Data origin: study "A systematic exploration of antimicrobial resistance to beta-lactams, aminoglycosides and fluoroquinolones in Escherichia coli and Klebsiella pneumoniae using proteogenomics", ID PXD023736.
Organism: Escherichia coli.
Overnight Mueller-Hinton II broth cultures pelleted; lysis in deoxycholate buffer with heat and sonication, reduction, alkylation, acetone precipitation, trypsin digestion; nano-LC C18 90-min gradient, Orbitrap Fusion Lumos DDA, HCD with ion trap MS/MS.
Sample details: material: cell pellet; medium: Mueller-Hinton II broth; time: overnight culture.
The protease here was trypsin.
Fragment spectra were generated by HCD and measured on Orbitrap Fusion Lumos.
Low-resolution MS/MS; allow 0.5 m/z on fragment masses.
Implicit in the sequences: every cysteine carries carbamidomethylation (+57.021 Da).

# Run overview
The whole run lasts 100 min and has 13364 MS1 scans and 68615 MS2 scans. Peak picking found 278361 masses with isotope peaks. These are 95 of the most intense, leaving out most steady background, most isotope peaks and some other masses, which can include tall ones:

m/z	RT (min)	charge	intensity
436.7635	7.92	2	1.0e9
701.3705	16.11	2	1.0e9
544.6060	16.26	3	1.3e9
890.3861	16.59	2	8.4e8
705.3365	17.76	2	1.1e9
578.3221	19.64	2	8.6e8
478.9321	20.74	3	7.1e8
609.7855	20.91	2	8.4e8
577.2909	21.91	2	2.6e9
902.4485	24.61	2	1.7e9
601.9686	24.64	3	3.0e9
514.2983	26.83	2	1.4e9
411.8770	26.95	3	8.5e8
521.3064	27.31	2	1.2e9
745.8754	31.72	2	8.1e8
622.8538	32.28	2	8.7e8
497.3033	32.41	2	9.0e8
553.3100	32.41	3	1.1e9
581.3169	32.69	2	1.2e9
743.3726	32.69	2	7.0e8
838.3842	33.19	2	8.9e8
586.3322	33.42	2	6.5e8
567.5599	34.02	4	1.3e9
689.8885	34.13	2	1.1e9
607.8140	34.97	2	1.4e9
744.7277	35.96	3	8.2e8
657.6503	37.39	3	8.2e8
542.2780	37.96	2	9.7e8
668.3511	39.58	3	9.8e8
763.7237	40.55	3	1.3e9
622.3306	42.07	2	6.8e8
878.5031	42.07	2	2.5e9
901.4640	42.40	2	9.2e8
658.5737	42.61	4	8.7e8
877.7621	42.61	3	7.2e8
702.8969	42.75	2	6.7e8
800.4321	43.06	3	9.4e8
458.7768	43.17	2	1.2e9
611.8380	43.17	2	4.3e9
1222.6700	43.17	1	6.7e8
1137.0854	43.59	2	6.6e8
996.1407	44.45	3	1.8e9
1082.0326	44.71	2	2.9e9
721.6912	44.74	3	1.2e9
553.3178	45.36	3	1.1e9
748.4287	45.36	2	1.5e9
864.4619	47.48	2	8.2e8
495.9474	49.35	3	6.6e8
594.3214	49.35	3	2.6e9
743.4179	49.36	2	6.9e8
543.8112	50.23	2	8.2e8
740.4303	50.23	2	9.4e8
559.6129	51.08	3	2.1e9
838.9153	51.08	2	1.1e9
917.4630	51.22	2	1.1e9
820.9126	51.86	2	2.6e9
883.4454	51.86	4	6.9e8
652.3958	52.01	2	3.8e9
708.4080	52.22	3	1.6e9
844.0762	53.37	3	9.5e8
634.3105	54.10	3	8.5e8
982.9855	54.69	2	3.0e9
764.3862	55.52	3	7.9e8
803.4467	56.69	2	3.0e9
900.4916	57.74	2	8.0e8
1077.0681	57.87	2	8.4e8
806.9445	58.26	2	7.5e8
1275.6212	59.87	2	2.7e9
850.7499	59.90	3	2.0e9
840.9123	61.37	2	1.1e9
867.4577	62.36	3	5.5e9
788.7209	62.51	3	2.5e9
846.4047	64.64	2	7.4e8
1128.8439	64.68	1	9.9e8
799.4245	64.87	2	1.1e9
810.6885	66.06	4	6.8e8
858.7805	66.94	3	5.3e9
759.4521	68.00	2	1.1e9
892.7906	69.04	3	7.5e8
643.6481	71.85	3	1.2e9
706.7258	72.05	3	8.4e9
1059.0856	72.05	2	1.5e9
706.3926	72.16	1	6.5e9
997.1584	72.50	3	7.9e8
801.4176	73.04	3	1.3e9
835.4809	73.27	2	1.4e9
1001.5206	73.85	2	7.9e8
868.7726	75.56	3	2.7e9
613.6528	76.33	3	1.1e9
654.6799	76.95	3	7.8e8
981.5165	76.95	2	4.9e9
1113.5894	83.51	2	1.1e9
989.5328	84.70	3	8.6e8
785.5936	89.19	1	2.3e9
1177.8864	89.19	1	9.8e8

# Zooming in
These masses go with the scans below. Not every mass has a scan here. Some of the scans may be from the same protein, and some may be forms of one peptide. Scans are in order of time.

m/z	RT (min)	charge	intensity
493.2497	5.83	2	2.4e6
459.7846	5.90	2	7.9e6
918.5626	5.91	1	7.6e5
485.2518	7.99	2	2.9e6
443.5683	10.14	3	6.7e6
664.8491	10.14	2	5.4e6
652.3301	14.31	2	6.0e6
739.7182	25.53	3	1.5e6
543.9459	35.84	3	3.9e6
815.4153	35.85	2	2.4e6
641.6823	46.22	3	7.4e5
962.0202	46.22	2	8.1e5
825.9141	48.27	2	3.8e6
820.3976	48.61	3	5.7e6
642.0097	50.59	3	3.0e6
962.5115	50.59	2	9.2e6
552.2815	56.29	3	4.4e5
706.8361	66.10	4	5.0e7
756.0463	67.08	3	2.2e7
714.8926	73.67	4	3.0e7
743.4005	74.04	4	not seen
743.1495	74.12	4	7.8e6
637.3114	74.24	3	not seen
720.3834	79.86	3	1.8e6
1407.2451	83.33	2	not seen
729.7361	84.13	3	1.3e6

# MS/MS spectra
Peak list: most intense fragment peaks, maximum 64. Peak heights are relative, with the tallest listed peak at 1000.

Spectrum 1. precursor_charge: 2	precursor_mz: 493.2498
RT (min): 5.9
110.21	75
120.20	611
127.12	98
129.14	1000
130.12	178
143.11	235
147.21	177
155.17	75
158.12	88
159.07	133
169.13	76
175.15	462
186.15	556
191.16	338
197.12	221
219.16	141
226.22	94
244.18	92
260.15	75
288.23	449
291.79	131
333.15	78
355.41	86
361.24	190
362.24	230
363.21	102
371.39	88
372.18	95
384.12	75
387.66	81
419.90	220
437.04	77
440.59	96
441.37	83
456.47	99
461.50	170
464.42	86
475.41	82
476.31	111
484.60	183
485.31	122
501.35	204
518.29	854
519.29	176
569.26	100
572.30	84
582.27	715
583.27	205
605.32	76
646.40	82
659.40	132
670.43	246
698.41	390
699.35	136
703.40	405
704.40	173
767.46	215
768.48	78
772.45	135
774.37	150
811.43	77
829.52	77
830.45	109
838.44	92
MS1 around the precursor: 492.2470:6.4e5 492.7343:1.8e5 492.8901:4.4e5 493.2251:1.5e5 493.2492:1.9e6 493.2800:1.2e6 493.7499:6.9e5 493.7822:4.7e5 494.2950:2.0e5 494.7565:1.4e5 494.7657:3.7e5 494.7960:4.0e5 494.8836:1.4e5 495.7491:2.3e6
Fragment assignments:
- y1-NH3+, 158.12
- y1+, 175.15
- a2+, 191.16
- b2+, 219.16
- y4++, 291.79
- y6++, 384.12
- y7++, 419.90
- precursor-H2O++, 484.60
- y3+, 485.31
- b5+, 501.35
- y4+, 582.27
- y4+ 13C, 583.27
- y6+, 767.46
- y6+ 13C, 768.48
- b7+, 811.43
- y7+, 838.44
Interpretation: FAGKPM[Oxidation]YR (near certain, 99%)
Source protein: PTS system fructose-specific EIIB'BC component (fruA, P20966)

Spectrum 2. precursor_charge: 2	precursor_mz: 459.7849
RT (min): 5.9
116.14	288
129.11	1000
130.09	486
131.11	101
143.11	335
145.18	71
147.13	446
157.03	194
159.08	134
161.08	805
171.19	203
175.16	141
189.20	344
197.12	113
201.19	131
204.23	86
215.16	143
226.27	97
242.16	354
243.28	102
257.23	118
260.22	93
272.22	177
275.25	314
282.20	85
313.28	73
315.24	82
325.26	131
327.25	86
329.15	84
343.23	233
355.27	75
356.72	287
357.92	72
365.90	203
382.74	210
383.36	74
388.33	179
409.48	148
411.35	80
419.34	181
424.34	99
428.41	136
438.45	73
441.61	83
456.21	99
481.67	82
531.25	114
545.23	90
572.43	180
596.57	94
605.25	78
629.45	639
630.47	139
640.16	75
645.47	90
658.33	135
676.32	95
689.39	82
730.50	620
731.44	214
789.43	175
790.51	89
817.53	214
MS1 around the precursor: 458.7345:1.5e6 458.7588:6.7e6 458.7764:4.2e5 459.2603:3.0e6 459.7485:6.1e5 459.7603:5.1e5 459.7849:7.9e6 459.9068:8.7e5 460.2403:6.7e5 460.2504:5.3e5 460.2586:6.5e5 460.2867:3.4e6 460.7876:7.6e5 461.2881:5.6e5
Fragment assignments:
- y1-H2O+, 129.11
- y1+, 147.13
- a2+, 161.08
- b2-H2O+, 171.19
- b2+, 189.20
- y2-H2O+, 257.23
- b3-H2O+, 272.22
- y2+, 275.25
- y6++, 315.24
- b4-H2O+, 329.15
- y7++, 365.90
- y3+, 388.33
- y8++, 409.48
- b6+, 531.25
- y5+, 572.43
- y6+, 629.45
- y6+ 13C, 630.47
- y7+, 730.50
- y7+ 13C, 731.44
- y8+, 817.53
Interpretation: TSTGLALKK (near certain, 99%)
Source protein: PTS system fructose-specific EIIB'BC component (fruA, P20966)

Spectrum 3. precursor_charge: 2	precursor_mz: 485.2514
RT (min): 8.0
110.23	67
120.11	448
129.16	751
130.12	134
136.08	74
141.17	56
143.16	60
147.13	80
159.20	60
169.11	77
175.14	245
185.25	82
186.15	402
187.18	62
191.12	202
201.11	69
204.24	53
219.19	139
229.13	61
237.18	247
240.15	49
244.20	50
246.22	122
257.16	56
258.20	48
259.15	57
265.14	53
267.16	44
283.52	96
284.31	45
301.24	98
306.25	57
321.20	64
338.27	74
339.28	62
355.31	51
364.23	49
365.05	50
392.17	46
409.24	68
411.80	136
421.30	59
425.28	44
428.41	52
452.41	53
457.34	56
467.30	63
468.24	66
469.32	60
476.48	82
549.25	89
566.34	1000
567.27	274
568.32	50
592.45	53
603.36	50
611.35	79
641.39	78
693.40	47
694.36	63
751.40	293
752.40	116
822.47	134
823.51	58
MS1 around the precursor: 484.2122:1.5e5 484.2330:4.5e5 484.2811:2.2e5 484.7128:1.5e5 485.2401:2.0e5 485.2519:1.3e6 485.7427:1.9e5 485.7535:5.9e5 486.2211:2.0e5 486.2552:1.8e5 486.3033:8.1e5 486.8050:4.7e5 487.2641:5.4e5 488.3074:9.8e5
Relative to scan 1, this peptide measures about 16.00 Da lighter. Shared peaks include that scan's b2+ and y1+. Shifted by that mass, divided by the ion's charge: that scan's y4+ to 566.34, y6+ to 751.40, y7+ to 822.47, y7++ to 411.80.
Fragment assignments:
- imm Y, 136.08
- y1+, 175.14
- a2+, 191.12
- b2-H2O+, 201.11
- b2+, 219.19
- y2-NH3+, 321.20
- y2+, 338.27
- y7++, 411.80
- precursor-H2O++, 476.48
- y4-NH3+, 549.25
- y4+, 566.34
- y4+ 13C, 567.27
- y5+, 694.36
- y6+, 751.40
- y6+ 13C, 752.40
- y7+, 822.47
- y7+ 13C, 823.51
Interpretation: FAGKPMYR (near certain, 99%)
Source protein: PTS system fructose-specific EIIB'BC component (fruA, P20966)

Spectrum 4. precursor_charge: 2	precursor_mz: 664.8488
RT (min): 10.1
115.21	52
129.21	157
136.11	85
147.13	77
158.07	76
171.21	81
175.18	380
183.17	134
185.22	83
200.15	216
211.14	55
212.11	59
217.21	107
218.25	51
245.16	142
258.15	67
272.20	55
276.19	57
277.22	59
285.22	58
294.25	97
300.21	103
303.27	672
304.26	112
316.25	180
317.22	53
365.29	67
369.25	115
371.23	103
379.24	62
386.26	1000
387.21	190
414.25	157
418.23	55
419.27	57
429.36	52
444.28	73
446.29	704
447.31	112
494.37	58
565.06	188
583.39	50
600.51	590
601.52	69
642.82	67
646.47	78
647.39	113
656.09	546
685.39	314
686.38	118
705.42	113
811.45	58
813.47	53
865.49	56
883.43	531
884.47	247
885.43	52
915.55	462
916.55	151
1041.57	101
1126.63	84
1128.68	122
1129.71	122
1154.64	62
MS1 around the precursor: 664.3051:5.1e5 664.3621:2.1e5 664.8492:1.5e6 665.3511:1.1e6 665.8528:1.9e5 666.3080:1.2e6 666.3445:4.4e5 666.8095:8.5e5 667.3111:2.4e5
Fragment assignments:
- y1-NH3+, 158.07
- y1+, 175.18
- b3+, 258.15
- a4+, 386.26
- b4+, 414.25
- y4-NH3+, 429.36
- y4+, 446.29
- y4+ 13C, 447.31
- b5-NH3+, 494.37
- y12++, 600.51
- precursor-H2O++, 656.09
- y7+, 705.42
- b9-H2O+, 865.49
- b9+, 883.43
- b9+ 13C, 884.47
- y9+, 915.55
- y9+ 13C, 916.55
- b11+, 1041.57
- a12+, 1126.63
- b12+, 1154.64
Interpretation: EGARPISGDTGLR (near certain, 99%)
Source protein: Phosphomannomutase (manB, O85343)

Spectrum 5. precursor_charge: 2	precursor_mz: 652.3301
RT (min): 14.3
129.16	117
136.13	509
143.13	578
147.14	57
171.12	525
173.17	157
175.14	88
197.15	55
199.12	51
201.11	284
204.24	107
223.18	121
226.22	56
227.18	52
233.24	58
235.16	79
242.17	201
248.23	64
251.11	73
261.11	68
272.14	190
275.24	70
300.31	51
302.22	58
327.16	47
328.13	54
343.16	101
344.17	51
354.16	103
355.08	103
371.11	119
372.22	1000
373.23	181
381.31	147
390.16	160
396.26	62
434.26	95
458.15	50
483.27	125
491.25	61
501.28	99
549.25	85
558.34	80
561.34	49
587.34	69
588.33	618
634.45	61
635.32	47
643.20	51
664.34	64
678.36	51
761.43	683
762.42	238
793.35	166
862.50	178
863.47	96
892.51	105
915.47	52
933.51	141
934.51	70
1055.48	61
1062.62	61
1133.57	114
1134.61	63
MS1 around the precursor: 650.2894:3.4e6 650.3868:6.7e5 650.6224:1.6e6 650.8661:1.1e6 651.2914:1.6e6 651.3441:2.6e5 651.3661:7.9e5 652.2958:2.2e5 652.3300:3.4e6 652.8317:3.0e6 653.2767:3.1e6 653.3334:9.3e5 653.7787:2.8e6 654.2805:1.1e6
Fragment assignments:
- y1-H2O+, 129.16
- imm Y, 136.13
- a2+, 143.13
- y1+, 147.14
- b2+, 171.12
- y2+, 204.24
- b3+, 242.17
- y3+, 275.24
- a4+, 343.16
- y4-H2O+ or b4-NH3+, 354.16
- b4+, 371.11
- y4+, 372.22
- y4+ 13C, 373.23
- y7++, 381.31
- y5-H2O+, 483.27
- y5+, 501.28
- y11-H2O++, 558.34
- y6+, 664.34
- y7+, 761.43
- y7+ 13C, 762.42
- y8+, 862.50
- y8+ 13C, 863.47
- y9+, 933.51
- y9+ 13C, 934.51
- y10+, 1062.62
- y11+, 1133.57
- y11+ 13C, 1134.61
Interpretation: AVAEATPYEPAGK (near certain, 99%)
Source protein: PTS system fructose-specific EIIB'BC component (fruA, P20966)

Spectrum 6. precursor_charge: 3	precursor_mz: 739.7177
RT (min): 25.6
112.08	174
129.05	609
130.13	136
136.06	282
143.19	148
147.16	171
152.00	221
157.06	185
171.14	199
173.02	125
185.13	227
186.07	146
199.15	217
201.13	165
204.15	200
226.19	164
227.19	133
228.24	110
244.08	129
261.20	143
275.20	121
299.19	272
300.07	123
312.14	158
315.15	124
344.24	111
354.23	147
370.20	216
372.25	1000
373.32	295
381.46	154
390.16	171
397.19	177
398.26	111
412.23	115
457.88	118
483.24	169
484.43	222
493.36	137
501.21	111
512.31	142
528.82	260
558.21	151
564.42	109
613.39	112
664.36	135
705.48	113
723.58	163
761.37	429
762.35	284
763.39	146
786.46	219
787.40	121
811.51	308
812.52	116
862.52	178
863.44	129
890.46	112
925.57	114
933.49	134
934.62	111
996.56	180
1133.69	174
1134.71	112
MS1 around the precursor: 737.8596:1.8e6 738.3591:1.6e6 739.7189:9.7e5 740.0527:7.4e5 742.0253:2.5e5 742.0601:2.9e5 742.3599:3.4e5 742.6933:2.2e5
Relative to scan 5, the neutral mass is about 913.49 Da heavier. Recurring here: scan 5's y4+, y5+, y6+, y7+, y7++, y8+, y9+ and y11+.
Fragment assignments:
- y1-H2O+, 129.05
- imm Y, 136.06
- y1+, 147.16
- y2+, 204.15
- y3+, 275.20
- y4-H2O+, 354.23
- y4+, 372.25
- y4+ 13C, 373.32
- y7++, 381.46
- b4-NH3+, 412.23
- b8++, 457.88
- b9++, 493.36
- y5+, 501.21
- y6+, 664.36
- y7+, 761.37
- b7+, 786.46
- b7+ 13C, 787.40
- y8+, 862.52
- y9+, 933.49
- y11+, 1133.69
- y11+ 13C, 1134.71
Interpretation: KTAQELDKAVAEATPYEPAGK (near certain, 99%)
Source protein: PTS system fructose-specific EIIB'BC component (fruA, P20966)

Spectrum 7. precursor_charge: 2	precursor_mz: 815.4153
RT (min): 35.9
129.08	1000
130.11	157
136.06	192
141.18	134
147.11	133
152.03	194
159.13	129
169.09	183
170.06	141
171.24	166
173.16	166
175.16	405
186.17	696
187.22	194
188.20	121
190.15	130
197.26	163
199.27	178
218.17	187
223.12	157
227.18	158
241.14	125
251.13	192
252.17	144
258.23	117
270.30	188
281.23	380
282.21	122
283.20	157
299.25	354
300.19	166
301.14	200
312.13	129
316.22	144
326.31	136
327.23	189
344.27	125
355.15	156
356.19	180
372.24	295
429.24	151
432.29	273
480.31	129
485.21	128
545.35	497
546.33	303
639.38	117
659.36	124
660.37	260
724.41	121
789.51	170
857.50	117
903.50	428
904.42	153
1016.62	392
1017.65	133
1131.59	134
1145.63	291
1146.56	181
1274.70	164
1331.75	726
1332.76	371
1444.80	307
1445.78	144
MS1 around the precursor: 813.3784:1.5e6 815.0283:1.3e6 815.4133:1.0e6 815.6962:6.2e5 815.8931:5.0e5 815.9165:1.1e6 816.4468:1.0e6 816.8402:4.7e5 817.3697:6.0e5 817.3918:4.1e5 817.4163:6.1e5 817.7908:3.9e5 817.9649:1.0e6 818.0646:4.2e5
Fragment assignments:
- imm W, 159.13
- b2-NH3+, 169.09
- y1+, 175.16
- b2+, 186.17
- b3-H2O+, 281.23
- b3+, 299.25
- y2-NH3+, 344.27
- b4+, 356.19
- y3+, 432.29
- b5+, 485.21
- y4+, 545.35
- y5+, 660.37
- y6+, 789.51
- y7+, 903.50
- y7+ 13C, 904.42
- y8+, 1016.62
- y8+ 13C, 1017.65
- y9+, 1145.63
- y9+ 13C, 1146.56
- y10+, 1274.70
- y11+, 1331.75
- y11+ 13C, 1332.76
- y12+, 1444.80
- y12+ 13C, 1445.78
Interpretation: GKLGEELNEDIAWR (near certain, 99%)
Source protein: Phosphomannomutase (manB, O85343)

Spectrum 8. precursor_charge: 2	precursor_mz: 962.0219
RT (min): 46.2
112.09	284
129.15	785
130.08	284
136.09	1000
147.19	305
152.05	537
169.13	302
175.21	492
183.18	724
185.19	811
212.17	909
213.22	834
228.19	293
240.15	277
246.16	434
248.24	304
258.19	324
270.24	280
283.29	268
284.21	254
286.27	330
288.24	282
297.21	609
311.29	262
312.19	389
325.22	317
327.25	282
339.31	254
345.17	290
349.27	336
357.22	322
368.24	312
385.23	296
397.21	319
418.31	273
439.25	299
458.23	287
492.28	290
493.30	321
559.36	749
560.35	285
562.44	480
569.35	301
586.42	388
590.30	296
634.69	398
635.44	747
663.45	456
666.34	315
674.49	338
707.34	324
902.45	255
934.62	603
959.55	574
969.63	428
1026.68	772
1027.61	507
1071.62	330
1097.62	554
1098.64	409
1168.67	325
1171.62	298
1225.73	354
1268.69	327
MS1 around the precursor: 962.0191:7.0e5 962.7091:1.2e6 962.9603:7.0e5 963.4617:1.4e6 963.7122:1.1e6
Fragment assignments:
- y1+, 175.21
- a2+, 185.19
- y2-H2O+, 228.19
- y2+, 246.16
- y5+, 559.36
- y5+ 13C, 560.35
- y6+, 674.49
- y9+, 969.63
- y10+, 1026.68
- y10+ 13C, 1027.61
- y11+, 1097.62
- y11+ 13C, 1098.64
- y12+, 1168.67
- y13+, 1225.73
Interpretation: LVINSGNGAAGPVVDAIEAR (near certain, 99%)
Source protein: Phosphomannomutase (manB, O85343)

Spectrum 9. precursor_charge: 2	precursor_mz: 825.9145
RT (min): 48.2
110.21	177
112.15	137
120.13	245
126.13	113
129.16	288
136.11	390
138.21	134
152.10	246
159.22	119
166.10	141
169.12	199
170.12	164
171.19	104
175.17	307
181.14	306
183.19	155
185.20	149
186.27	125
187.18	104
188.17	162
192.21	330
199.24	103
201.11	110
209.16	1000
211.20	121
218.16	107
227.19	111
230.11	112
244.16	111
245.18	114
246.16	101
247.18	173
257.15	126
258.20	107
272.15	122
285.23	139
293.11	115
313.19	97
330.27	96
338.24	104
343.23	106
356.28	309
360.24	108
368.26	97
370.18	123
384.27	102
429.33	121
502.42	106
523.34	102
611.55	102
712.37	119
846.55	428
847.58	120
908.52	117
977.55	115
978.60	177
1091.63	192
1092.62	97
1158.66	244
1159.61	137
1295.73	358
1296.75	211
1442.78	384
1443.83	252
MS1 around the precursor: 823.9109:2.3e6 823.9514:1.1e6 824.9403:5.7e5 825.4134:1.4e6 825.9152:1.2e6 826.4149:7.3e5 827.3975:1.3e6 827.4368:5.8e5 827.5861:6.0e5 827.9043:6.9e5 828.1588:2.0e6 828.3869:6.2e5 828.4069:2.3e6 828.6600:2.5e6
Fragment assignments:
- imm H, 110.21
- imm F, 120.13
- imm Y, 136.11
- y1+, 175.17
- a2+, 181.14
- b2+, 209.16
- y2+, 246.16
- b3-H2O+, 338.24
- y3-NH3+, 343.23
- b3+, 356.28
- y3+, 360.24
- y4+, 523.34
- y7+, 846.55
- y7+ 13C, 847.58
- y8+, 977.55
- y9+, 1091.63
- y9+ 13C, 1092.62
- y11+, 1295.73
- y11+ 13C, 1296.75
- y12+, 1442.78
- y12+ 13C, 1443.83
Interpretation: AHFGFNMPILYNAR (near certain, 99%)
Source protein: Glyoxylate/hydroxypyruvate reductase B (tkrA, P58220) (or a close relative)

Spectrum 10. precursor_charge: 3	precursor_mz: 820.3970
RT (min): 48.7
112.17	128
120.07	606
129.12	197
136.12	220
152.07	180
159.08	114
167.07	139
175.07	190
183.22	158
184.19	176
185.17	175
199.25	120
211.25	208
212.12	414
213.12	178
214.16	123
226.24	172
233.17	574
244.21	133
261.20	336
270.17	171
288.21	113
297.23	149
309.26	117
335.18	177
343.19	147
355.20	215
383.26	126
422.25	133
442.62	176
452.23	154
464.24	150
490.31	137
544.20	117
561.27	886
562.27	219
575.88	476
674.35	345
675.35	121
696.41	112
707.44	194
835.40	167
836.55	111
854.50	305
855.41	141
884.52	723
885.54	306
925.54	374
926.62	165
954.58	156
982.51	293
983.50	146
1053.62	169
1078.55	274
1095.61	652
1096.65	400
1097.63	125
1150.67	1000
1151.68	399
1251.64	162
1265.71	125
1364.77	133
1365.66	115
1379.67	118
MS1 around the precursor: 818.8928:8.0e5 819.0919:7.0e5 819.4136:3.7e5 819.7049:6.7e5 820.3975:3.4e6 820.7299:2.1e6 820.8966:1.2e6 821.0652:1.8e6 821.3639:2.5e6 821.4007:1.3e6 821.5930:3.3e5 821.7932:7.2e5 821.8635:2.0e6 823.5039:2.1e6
Fragment assignments:
- imm F, 120.07
- y1+, 175.07
- y2+, 335.18
- b4+, 452.23
- y3+, 464.24
- y4-NH3+, 544.20
- y4+, 561.27
- y4+ 13C, 562.27
- y5+, 674.35
- y5+ 13C, 675.35
- b8+, 835.40
- b8+ 13C, 836.55
- y7+, 884.52
- y7+ 13C, 885.54
- b9+, 982.51
- b9+ 13C, 983.50
- y9-NH3+, 1078.55
- y9+, 1095.61
- y9+ 13C, 1096.65
- b12+, 1251.64
- y11+, 1265.71
- b13+, 1364.77
- b13+ 13C, 1365.66
Interpretation: VHNTPDGNFPN[Deamidated]GIPNPLLPECR (likely, 65%); or VHNTPDGN[Deamidated]FPNGIPNPLLPECR (long shot, 15%)
Source protein: Phosphomannomutase (manB, O85343), if the peptide is right

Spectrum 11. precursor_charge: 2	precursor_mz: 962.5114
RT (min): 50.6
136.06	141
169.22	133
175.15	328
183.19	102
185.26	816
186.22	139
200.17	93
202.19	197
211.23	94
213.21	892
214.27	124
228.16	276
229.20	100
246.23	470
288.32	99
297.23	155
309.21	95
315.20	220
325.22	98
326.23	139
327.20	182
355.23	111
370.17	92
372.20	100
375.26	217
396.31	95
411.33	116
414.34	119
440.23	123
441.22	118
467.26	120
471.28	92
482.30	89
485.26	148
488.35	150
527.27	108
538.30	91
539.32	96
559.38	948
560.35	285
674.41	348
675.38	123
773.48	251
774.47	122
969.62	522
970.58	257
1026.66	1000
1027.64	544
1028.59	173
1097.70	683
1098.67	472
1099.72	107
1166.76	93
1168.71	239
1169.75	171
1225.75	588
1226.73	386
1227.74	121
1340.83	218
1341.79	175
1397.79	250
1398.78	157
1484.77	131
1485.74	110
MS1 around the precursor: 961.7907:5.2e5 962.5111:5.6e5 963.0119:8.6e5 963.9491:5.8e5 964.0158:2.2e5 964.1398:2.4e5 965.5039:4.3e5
Compared with scan 8, the neutral mass is about 0.98 Da heavier. Recurring here: that scan's y2+, y5+, y6+, y9+, y10+, y11+, y12+ and y13+.
Fragment assignments:
- y1+, 175.15
- a2+, 185.26
- b2+, 213.21
- y2-H2O+, 228.16
- y2+, 246.23
- b3+, 326.23
- y3+, 375.26
- b4+, 440.23
- y4-NH3+, 471.28
- y4+, 488.35
- b5+, 527.27
- y5+, 559.38
- y5+ 13C, 560.35
- y6+, 674.41
- y6+ 13C, 675.38
- y7+, 773.48
- y7+ 13C, 774.47
- y9+, 969.62
- y9+ 13C, 970.58
- y10+, 1026.66
- y10+ 13C, 1027.64
- y11+, 1097.70
- y11+ 13C, 1098.67
- y12+, 1168.71
- y12+ 13C, 1169.75
- y13+, 1225.75
- y13+ 13C, 1226.73
- y14+, 1340.83
- y14+ 13C, 1341.79
- y15+, 1397.79
- y15+ 13C, 1398.78
- y16+, 1484.77
- y16+ 13C, 1485.74
Interpretation: LVINSGN[Deamidated]GAAGPVVDAIEAR (very likely, 90%)
Source protein: Phosphomannomutase (manB, O85343)

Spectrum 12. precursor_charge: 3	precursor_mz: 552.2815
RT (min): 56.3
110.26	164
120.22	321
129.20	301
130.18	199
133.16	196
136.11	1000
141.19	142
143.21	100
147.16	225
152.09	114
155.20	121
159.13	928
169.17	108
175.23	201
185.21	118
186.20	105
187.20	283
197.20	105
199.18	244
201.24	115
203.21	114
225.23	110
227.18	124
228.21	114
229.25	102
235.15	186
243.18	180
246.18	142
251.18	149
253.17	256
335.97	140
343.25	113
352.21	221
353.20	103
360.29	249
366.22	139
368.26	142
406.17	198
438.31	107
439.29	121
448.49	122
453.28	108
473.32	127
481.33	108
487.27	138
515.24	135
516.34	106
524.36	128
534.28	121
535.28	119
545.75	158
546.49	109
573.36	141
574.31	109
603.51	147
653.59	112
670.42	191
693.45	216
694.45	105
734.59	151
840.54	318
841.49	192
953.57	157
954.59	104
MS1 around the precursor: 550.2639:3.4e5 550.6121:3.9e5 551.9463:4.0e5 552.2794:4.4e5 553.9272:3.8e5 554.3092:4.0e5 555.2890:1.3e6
Fragment assignments:
- imm H, 110.26
- imm F, 120.22
- y1-H2O+, 129.20
- imm Y, 136.11
- y1+, 147.16
- a2+, 159.13
- b2+, 187.20
- y2+, 246.18
- y3-NH3+, 343.25
- y3+, 360.29
- y4+, 473.32
- b8++, 481.33
- y10++, 603.51
- y6+, 693.45
- y6+ 13C, 694.45
- y12++, 734.59
- y7+, 840.54
- y7+ 13C, 841.49
- y8+, 953.57
- y8+ 13C, 954.59
Interpretation: DAYVDHLFGYINVK via the M+1 peak (near certain, 99%)
Source protein: Phosphomannomutase (manB, O85343)

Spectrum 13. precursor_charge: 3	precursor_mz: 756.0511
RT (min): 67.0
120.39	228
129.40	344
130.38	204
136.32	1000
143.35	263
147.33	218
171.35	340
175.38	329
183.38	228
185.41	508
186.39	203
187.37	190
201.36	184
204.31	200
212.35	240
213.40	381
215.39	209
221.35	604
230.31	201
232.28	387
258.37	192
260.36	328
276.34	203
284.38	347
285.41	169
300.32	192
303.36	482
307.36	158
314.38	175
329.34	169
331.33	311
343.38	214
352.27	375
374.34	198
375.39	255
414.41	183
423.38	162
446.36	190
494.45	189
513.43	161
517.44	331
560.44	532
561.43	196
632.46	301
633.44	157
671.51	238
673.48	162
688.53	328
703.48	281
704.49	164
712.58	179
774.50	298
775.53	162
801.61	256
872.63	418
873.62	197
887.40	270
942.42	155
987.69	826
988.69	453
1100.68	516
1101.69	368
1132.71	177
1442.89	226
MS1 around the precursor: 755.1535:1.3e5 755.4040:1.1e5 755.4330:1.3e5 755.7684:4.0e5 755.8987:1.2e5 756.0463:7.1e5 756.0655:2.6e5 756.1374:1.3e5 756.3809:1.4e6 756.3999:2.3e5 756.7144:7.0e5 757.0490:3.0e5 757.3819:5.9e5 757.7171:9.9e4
Fragment assignments:
- imm Y, 136.32
- y1+, 147.33
- b4++, 212.35
- b2+, 221.35
- y2+, 276.34
- b3+, 352.27
- y3+, 375.39
- b4+, 423.38
- y9++ or b5+, 494.45
- y5+, 560.44
- y5+ 13C, 561.43
- y6-NH3+, 671.51
- y6+, 688.53
- y7+, 801.61
- y8+, 872.63
- y8+ 13C, 873.62
- y16++, 887.40
- y9+, 987.69
- y9+ 13C, 988.69
- y10+, 1100.68
- y10+ 13C, 1101.69
- y13+, 1442.89
Interpretation: YGMAACAVDNLIDALQGKVEK (very likely, 90%)
Source protein: Glyoxylate/hydroxypyruvate reductase B (tkrA, P58220) (or a close relative)

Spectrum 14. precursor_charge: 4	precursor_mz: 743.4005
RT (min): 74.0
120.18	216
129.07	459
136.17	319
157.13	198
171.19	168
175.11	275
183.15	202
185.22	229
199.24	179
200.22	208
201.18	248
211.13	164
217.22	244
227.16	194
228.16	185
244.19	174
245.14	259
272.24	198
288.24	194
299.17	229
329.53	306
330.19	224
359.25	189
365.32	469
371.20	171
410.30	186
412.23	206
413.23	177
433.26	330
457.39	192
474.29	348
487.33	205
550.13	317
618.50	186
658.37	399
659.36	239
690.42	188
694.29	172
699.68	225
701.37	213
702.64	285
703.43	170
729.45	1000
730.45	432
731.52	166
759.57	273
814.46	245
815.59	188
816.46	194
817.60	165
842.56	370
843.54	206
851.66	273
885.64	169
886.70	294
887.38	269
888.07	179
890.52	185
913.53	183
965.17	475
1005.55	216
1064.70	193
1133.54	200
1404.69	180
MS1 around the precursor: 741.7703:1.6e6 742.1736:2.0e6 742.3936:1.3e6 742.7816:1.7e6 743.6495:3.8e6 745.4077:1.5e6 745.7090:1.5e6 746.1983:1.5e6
Fragment assignments:
- a1+, 129.07
- imm Y, 136.17
- y1-H2O+, 157.13
- y1+, 175.11
- b3++, 217.22
- y2+, 288.24
- b5++, 329.53
- b6++, 365.32
- b3+, 433.26
- b8++, 457.39
- y4+, 474.29
- b10++, 550.13
- b5+, 658.37
- y6+, 690.42
- b6+, 729.45
- b6+ 13C, 730.45
- y14++, 759.57
- a7+ or y24+++, 814.46
- b7+, 842.56
- b7+ 13C, 843.54
- y16++, 851.66
- y17++, 887.38
- y8+, 890.52
- b8+, 913.53
- y19++, 965.17
- y9+, 1005.55
- y21++, 1064.70
- y10+, 1133.54
- y13+, 1404.69
Interpretation: RYIPQAIAQGVAAIIAEAKDEATDGEIR via the M+1 peak (near certain, 99%)
Source protein: UDP-N-acetylmuramoyl-L-alanyl-D-glutamate--2,6-diaminopimelate ligase (murE, P22188)

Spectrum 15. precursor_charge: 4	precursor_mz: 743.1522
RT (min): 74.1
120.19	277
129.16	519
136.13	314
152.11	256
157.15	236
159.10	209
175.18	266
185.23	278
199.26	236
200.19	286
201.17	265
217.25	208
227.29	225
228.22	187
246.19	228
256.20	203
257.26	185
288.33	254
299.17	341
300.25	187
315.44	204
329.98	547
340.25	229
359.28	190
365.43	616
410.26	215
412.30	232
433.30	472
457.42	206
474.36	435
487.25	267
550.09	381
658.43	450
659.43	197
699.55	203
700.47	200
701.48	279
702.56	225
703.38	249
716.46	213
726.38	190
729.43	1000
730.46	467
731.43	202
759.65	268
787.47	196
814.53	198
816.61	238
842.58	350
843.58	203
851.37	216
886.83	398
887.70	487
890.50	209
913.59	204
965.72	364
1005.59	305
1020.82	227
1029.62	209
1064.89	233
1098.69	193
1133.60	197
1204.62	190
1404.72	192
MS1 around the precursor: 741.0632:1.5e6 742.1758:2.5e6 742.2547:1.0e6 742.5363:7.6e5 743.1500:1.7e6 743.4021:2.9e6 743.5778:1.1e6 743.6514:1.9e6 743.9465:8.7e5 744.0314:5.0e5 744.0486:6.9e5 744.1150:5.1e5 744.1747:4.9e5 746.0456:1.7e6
Fragment assignments:
- a1+, 129.16
- imm Y, 136.13
- y1-H2O+, 157.15
- y1+, 175.18
- b3++, 217.25
- y2+, 288.33
- b5++, 329.98
- b6++, 365.43
- b3+, 433.30
- b8++, 457.42
- y4+, 474.36
- b10++, 550.09
- b5+, 658.43
- b5+ 13C, 659.43
- a6+, 701.48
- b6+, 729.43
- b6+ 13C, 730.46
- y14++, 759.65
- a7+ or y24+++, 814.53
- b7+, 842.58
- b7+ 13C, 843.58
- y16++, 851.37
- y17++, 886.83
- y8+, 890.50
- b8+, 913.59
- y9+, 1005.59
- y21++, 1064.89
- b10+, 1098.69
- y10+, 1133.60
- y11+, 1204.62
- y13+, 1404.72
Interpretation: RYIPQAIAQGVAAIIAEAKDEATDGEIR (very likely, 90%)
Source protein: UDP-N-acetylmuramoyl-L-alanyl-D-glutamate--2,6-diaminopimelate ligase (murE, P22188)

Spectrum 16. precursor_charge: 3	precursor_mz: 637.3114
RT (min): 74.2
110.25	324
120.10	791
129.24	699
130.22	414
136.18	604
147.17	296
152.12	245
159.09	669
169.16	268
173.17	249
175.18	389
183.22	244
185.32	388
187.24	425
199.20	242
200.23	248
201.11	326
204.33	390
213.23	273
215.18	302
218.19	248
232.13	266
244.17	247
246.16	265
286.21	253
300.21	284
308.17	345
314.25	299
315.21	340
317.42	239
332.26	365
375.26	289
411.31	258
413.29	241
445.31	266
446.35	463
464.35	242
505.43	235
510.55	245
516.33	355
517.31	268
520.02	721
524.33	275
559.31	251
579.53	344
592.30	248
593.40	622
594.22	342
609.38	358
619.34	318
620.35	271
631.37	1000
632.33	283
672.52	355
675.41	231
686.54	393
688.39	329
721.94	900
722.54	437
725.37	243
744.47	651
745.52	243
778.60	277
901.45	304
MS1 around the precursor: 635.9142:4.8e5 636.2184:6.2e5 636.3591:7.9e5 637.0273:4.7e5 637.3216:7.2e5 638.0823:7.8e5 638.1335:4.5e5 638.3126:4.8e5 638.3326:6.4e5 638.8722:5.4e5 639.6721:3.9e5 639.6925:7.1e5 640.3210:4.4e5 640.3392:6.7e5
Against scan 13, the neutral mass is about 356.22 Da lighter. Shared peaks include that scan's y1+. Moved by the same mass: scan 13's y6+ to 332.26 (y3+ here), y7+ to 445.31 (y4+ here), y8+ to 516.33 (y5+ here), y9+ to 631.37 (y6+ here), y10+ to 744.47 (y7+ here).
Fragment assignments:
- imm Y, 136.18
- y1+, 147.17
- y3-H2O+, 314.25
- y3+, 332.26
- y4+, 445.31
- y5+, 516.33
- y11++, 593.40
- y6+, 631.37
- y6+ 13C, 632.33
- b7+, 725.37
- y7+, 744.47
- y7+ 13C, 745.52
Interpretation: YGMAACAVDNLIDALQGK (very likely, 90%)
Source protein: Glyoxylate/hydroxypyruvate reductase B (tkrA, P58220) (or a close relative)

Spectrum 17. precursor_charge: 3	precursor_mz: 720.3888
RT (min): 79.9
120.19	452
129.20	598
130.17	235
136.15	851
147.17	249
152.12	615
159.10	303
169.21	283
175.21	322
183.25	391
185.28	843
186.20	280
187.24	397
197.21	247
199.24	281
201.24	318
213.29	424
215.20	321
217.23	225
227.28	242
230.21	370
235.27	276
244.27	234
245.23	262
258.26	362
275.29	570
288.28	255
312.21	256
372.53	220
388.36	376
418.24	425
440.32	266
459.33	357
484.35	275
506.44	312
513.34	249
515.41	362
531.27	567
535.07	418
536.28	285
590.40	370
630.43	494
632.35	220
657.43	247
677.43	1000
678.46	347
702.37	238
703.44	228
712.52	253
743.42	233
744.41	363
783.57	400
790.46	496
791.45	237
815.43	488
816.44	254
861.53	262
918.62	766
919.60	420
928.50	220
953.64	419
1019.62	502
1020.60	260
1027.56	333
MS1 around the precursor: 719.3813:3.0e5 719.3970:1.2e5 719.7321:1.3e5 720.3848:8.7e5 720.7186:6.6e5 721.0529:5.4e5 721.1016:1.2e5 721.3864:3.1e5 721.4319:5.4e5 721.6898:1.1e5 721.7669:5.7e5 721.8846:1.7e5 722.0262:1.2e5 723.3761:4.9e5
Fragment assignments:
- y1-H2O+, 129.20
- y1+, 147.17
- a2+, 185.28
- b2+, 213.29
- y5++, 230.21
- y3+, 275.29
- y4+, 388.36
- y5+, 459.33
- y6+, 590.40
- b5+, 630.43
- y7+, 677.43
- y7+ 13C, 678.46
- b6+, 743.42
- y8+, 790.46
- y8+ 13C, 791.45
- y9+, 861.53
- y10+, 918.62
- y10+ 13C, 919.60
- y11+, 1019.62
- y11+ 13C, 1020.60
- b10+, 1027.56
Interpretation: VLPCCIVGGALTGAISMAIGAK (very likely, 90%)
Source protein: PTS system fructose-specific EIIB'BC component (fruA, P20966)

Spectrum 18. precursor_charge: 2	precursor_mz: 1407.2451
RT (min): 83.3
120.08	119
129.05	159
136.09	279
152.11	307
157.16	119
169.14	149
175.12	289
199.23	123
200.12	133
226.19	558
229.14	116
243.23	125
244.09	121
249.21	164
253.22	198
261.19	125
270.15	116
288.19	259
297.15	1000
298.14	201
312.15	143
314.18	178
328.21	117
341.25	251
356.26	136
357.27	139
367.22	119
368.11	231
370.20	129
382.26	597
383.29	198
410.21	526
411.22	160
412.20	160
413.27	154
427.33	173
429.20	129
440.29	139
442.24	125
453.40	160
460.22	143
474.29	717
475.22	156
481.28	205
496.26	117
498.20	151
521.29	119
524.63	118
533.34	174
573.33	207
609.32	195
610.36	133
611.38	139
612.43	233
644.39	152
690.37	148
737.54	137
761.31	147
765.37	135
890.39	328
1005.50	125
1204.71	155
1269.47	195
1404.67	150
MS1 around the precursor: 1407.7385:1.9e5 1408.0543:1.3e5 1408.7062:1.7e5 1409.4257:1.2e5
Against scan 15, the neutral mass is about 156.10 Da lighter. Shared peaks include that scan's y1+, y2+, y4+, y8+, y9+, y11+ and y13+. Shifted by that mass: scan 15's b6+ to 573.33 (b5+ here).
Fragment assignments:
- y1-H2O+, 157.16
- y1+, 175.12
- a2+, 249.21
- y2-H2O+, 270.15
- y2+, 288.19
- b3-H2O+, 356.26
- y4+, 474.29
- y4+ 13C, 475.22
- b5+, 573.33
- y6+, 690.37
- y7+, 761.31
- y8+, 890.39
- y9+, 1005.50
- y11+, 1204.71
- y25++, 1269.47
- y13+, 1404.67
Interpretation: YIPQAIAQGVAAIIAEAKDEATDGEIR (very likely, 90%)
Source protein: UDP-N-acetylmuramoyl-L-alanyl-D-glutamate--2,6-diaminopimelate ligase (murE, P22188)

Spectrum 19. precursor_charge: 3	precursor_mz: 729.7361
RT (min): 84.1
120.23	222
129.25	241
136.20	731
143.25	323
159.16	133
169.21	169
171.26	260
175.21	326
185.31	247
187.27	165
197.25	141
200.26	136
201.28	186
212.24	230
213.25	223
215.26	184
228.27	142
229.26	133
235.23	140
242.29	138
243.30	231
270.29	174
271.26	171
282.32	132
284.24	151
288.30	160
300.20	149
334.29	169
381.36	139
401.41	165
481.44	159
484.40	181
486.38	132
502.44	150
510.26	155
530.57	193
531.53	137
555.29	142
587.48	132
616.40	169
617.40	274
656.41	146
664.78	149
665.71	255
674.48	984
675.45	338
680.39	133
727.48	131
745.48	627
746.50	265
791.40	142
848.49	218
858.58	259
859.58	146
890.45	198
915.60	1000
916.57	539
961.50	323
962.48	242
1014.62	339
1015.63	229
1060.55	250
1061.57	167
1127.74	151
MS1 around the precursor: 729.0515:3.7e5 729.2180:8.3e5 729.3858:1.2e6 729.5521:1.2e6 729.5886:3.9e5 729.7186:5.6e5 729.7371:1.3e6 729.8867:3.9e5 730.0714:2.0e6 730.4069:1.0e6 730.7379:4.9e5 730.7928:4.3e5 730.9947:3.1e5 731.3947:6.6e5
Fragment assignments:
- imm Y, 136.20
- a2+, 143.25
- b2+, 171.26
- y1+, 175.21
- y3++, 201.28
- y2-H2O+, 270.29
- y2+, 288.30
- b3+, 334.29
- y3+, 401.41
- b11++, 587.48
- y5+, 617.40
- y6-H2O+ or b13-H2O++, 656.41
- b13++, 665.71
- y6+, 674.48
- y6+ 13C, 675.45
- b6+, 680.39
- y7-H2O+, 727.48
- y7+, 745.48
- y7+ 13C, 746.50
- b8+, 848.49
- y8+, 858.58
- y8+ 13C, 859.58
- y9+, 915.60
- y9+ 13C, 916.57
- b9+, 961.50
- b9+ 13C, 962.48
- y10+, 1014.62
- y10+ 13C, 1015.63
- b10+, 1060.55
- b10+ 13C, 1061.57
- y11+, 1127.74
Interpretation: AVYACDPALVLVGLAGSELIR (near certain, 99%)
Source protein: 5-oxoprolinase subunit A (pxpA, Q8X9C8)

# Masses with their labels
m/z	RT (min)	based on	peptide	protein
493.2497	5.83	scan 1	FAGKPM[Oxidation]YR	fruA
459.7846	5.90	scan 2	TSTGLALKK	fruA
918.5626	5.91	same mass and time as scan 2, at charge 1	TSTGLALKK	fruA
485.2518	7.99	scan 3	FAGKPMYR	fruA
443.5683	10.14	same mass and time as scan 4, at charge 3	EGARPISGDTGLR	manB
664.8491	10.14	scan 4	EGARPISGDTGLR	manB
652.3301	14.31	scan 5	AVAEATPYEPAGK	fruA
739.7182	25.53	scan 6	KTAQELDKAVAEATPYEPAGK	fruA
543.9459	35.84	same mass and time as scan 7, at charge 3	GKLGEELNEDIAWR	manB
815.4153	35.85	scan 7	GKLGEELNEDIAWR	manB
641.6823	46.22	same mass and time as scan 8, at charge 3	LVINSGNGAAGPVVDAIEAR	manB
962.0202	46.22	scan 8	LVINSGNGAAGPVVDAIEAR	manB
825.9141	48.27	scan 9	AHFGFNMPILYNAR	tkrA (or a close relative)
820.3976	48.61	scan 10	VHNTPDGNFPN[Deamidated]GIPNPLLPECR (uncertain)	manB, if the peptide is right
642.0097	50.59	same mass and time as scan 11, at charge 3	LVINSGN[Deamidated]GAAGPVVDAIEAR	manB
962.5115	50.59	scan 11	LVINSGN[Deamidated]GAAGPVVDAIEAR	manB
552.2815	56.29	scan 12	DAYVDHLFGYINVK via the M+1 peak	manB
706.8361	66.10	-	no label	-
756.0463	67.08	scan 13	YGMAACAVDNLIDALQGKVEK	tkrA (or a close relative)
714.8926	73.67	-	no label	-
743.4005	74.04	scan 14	RYIPQAIAQGVAAIIAEAKDEATDGEIR via the M+1 peak	murE
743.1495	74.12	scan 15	RYIPQAIAQGVAAIIAEAKDEATDGEIR	murE
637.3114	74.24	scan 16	YGMAACAVDNLIDALQGK	tkrA (or a close relative)
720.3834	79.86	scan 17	VLPCCIVGGALTGAISMAIGAK	fruA
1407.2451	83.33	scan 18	YIPQAIAQGVAAIIAEAKDEATDGEIR	murE
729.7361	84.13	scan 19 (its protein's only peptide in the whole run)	AVYACDPALVLVGLAGSELIR	pxpA (rests on one peptide)

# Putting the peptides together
- Scans 1, 2, 3, 5, 6 and 17: 5 peptides of PTS system fructose-specific EIIB'BC component (fruA, P20966). These scans cover residues 175-211 and 489-510 of its 563 residues.
- Scans 4, 7, 8, 11 and 12: 4 peptides of Phosphomannomutase (manB, O85343). These scans cover residues 14-27, 112-124, 153-166 and 173-192 of its 456 residues. Scan 10 may belong here too.
- Scans 9, 13 and 16: 3 peptides of Glyoxylate/hydroxypyruvate reductase B (tkrA, P58220). These scans cover residues 164-177 and 295-315 of its 324 residues. Each could also come from a close relative.
- Scans 14, 15 and 18: 2 peptides of UDP-N-acetylmuramoyl-L-alanyl-D-glutamate--2,6-diaminopimelate ligase (murE, P22188). These scans cover residues 50-77 of its 495 residues.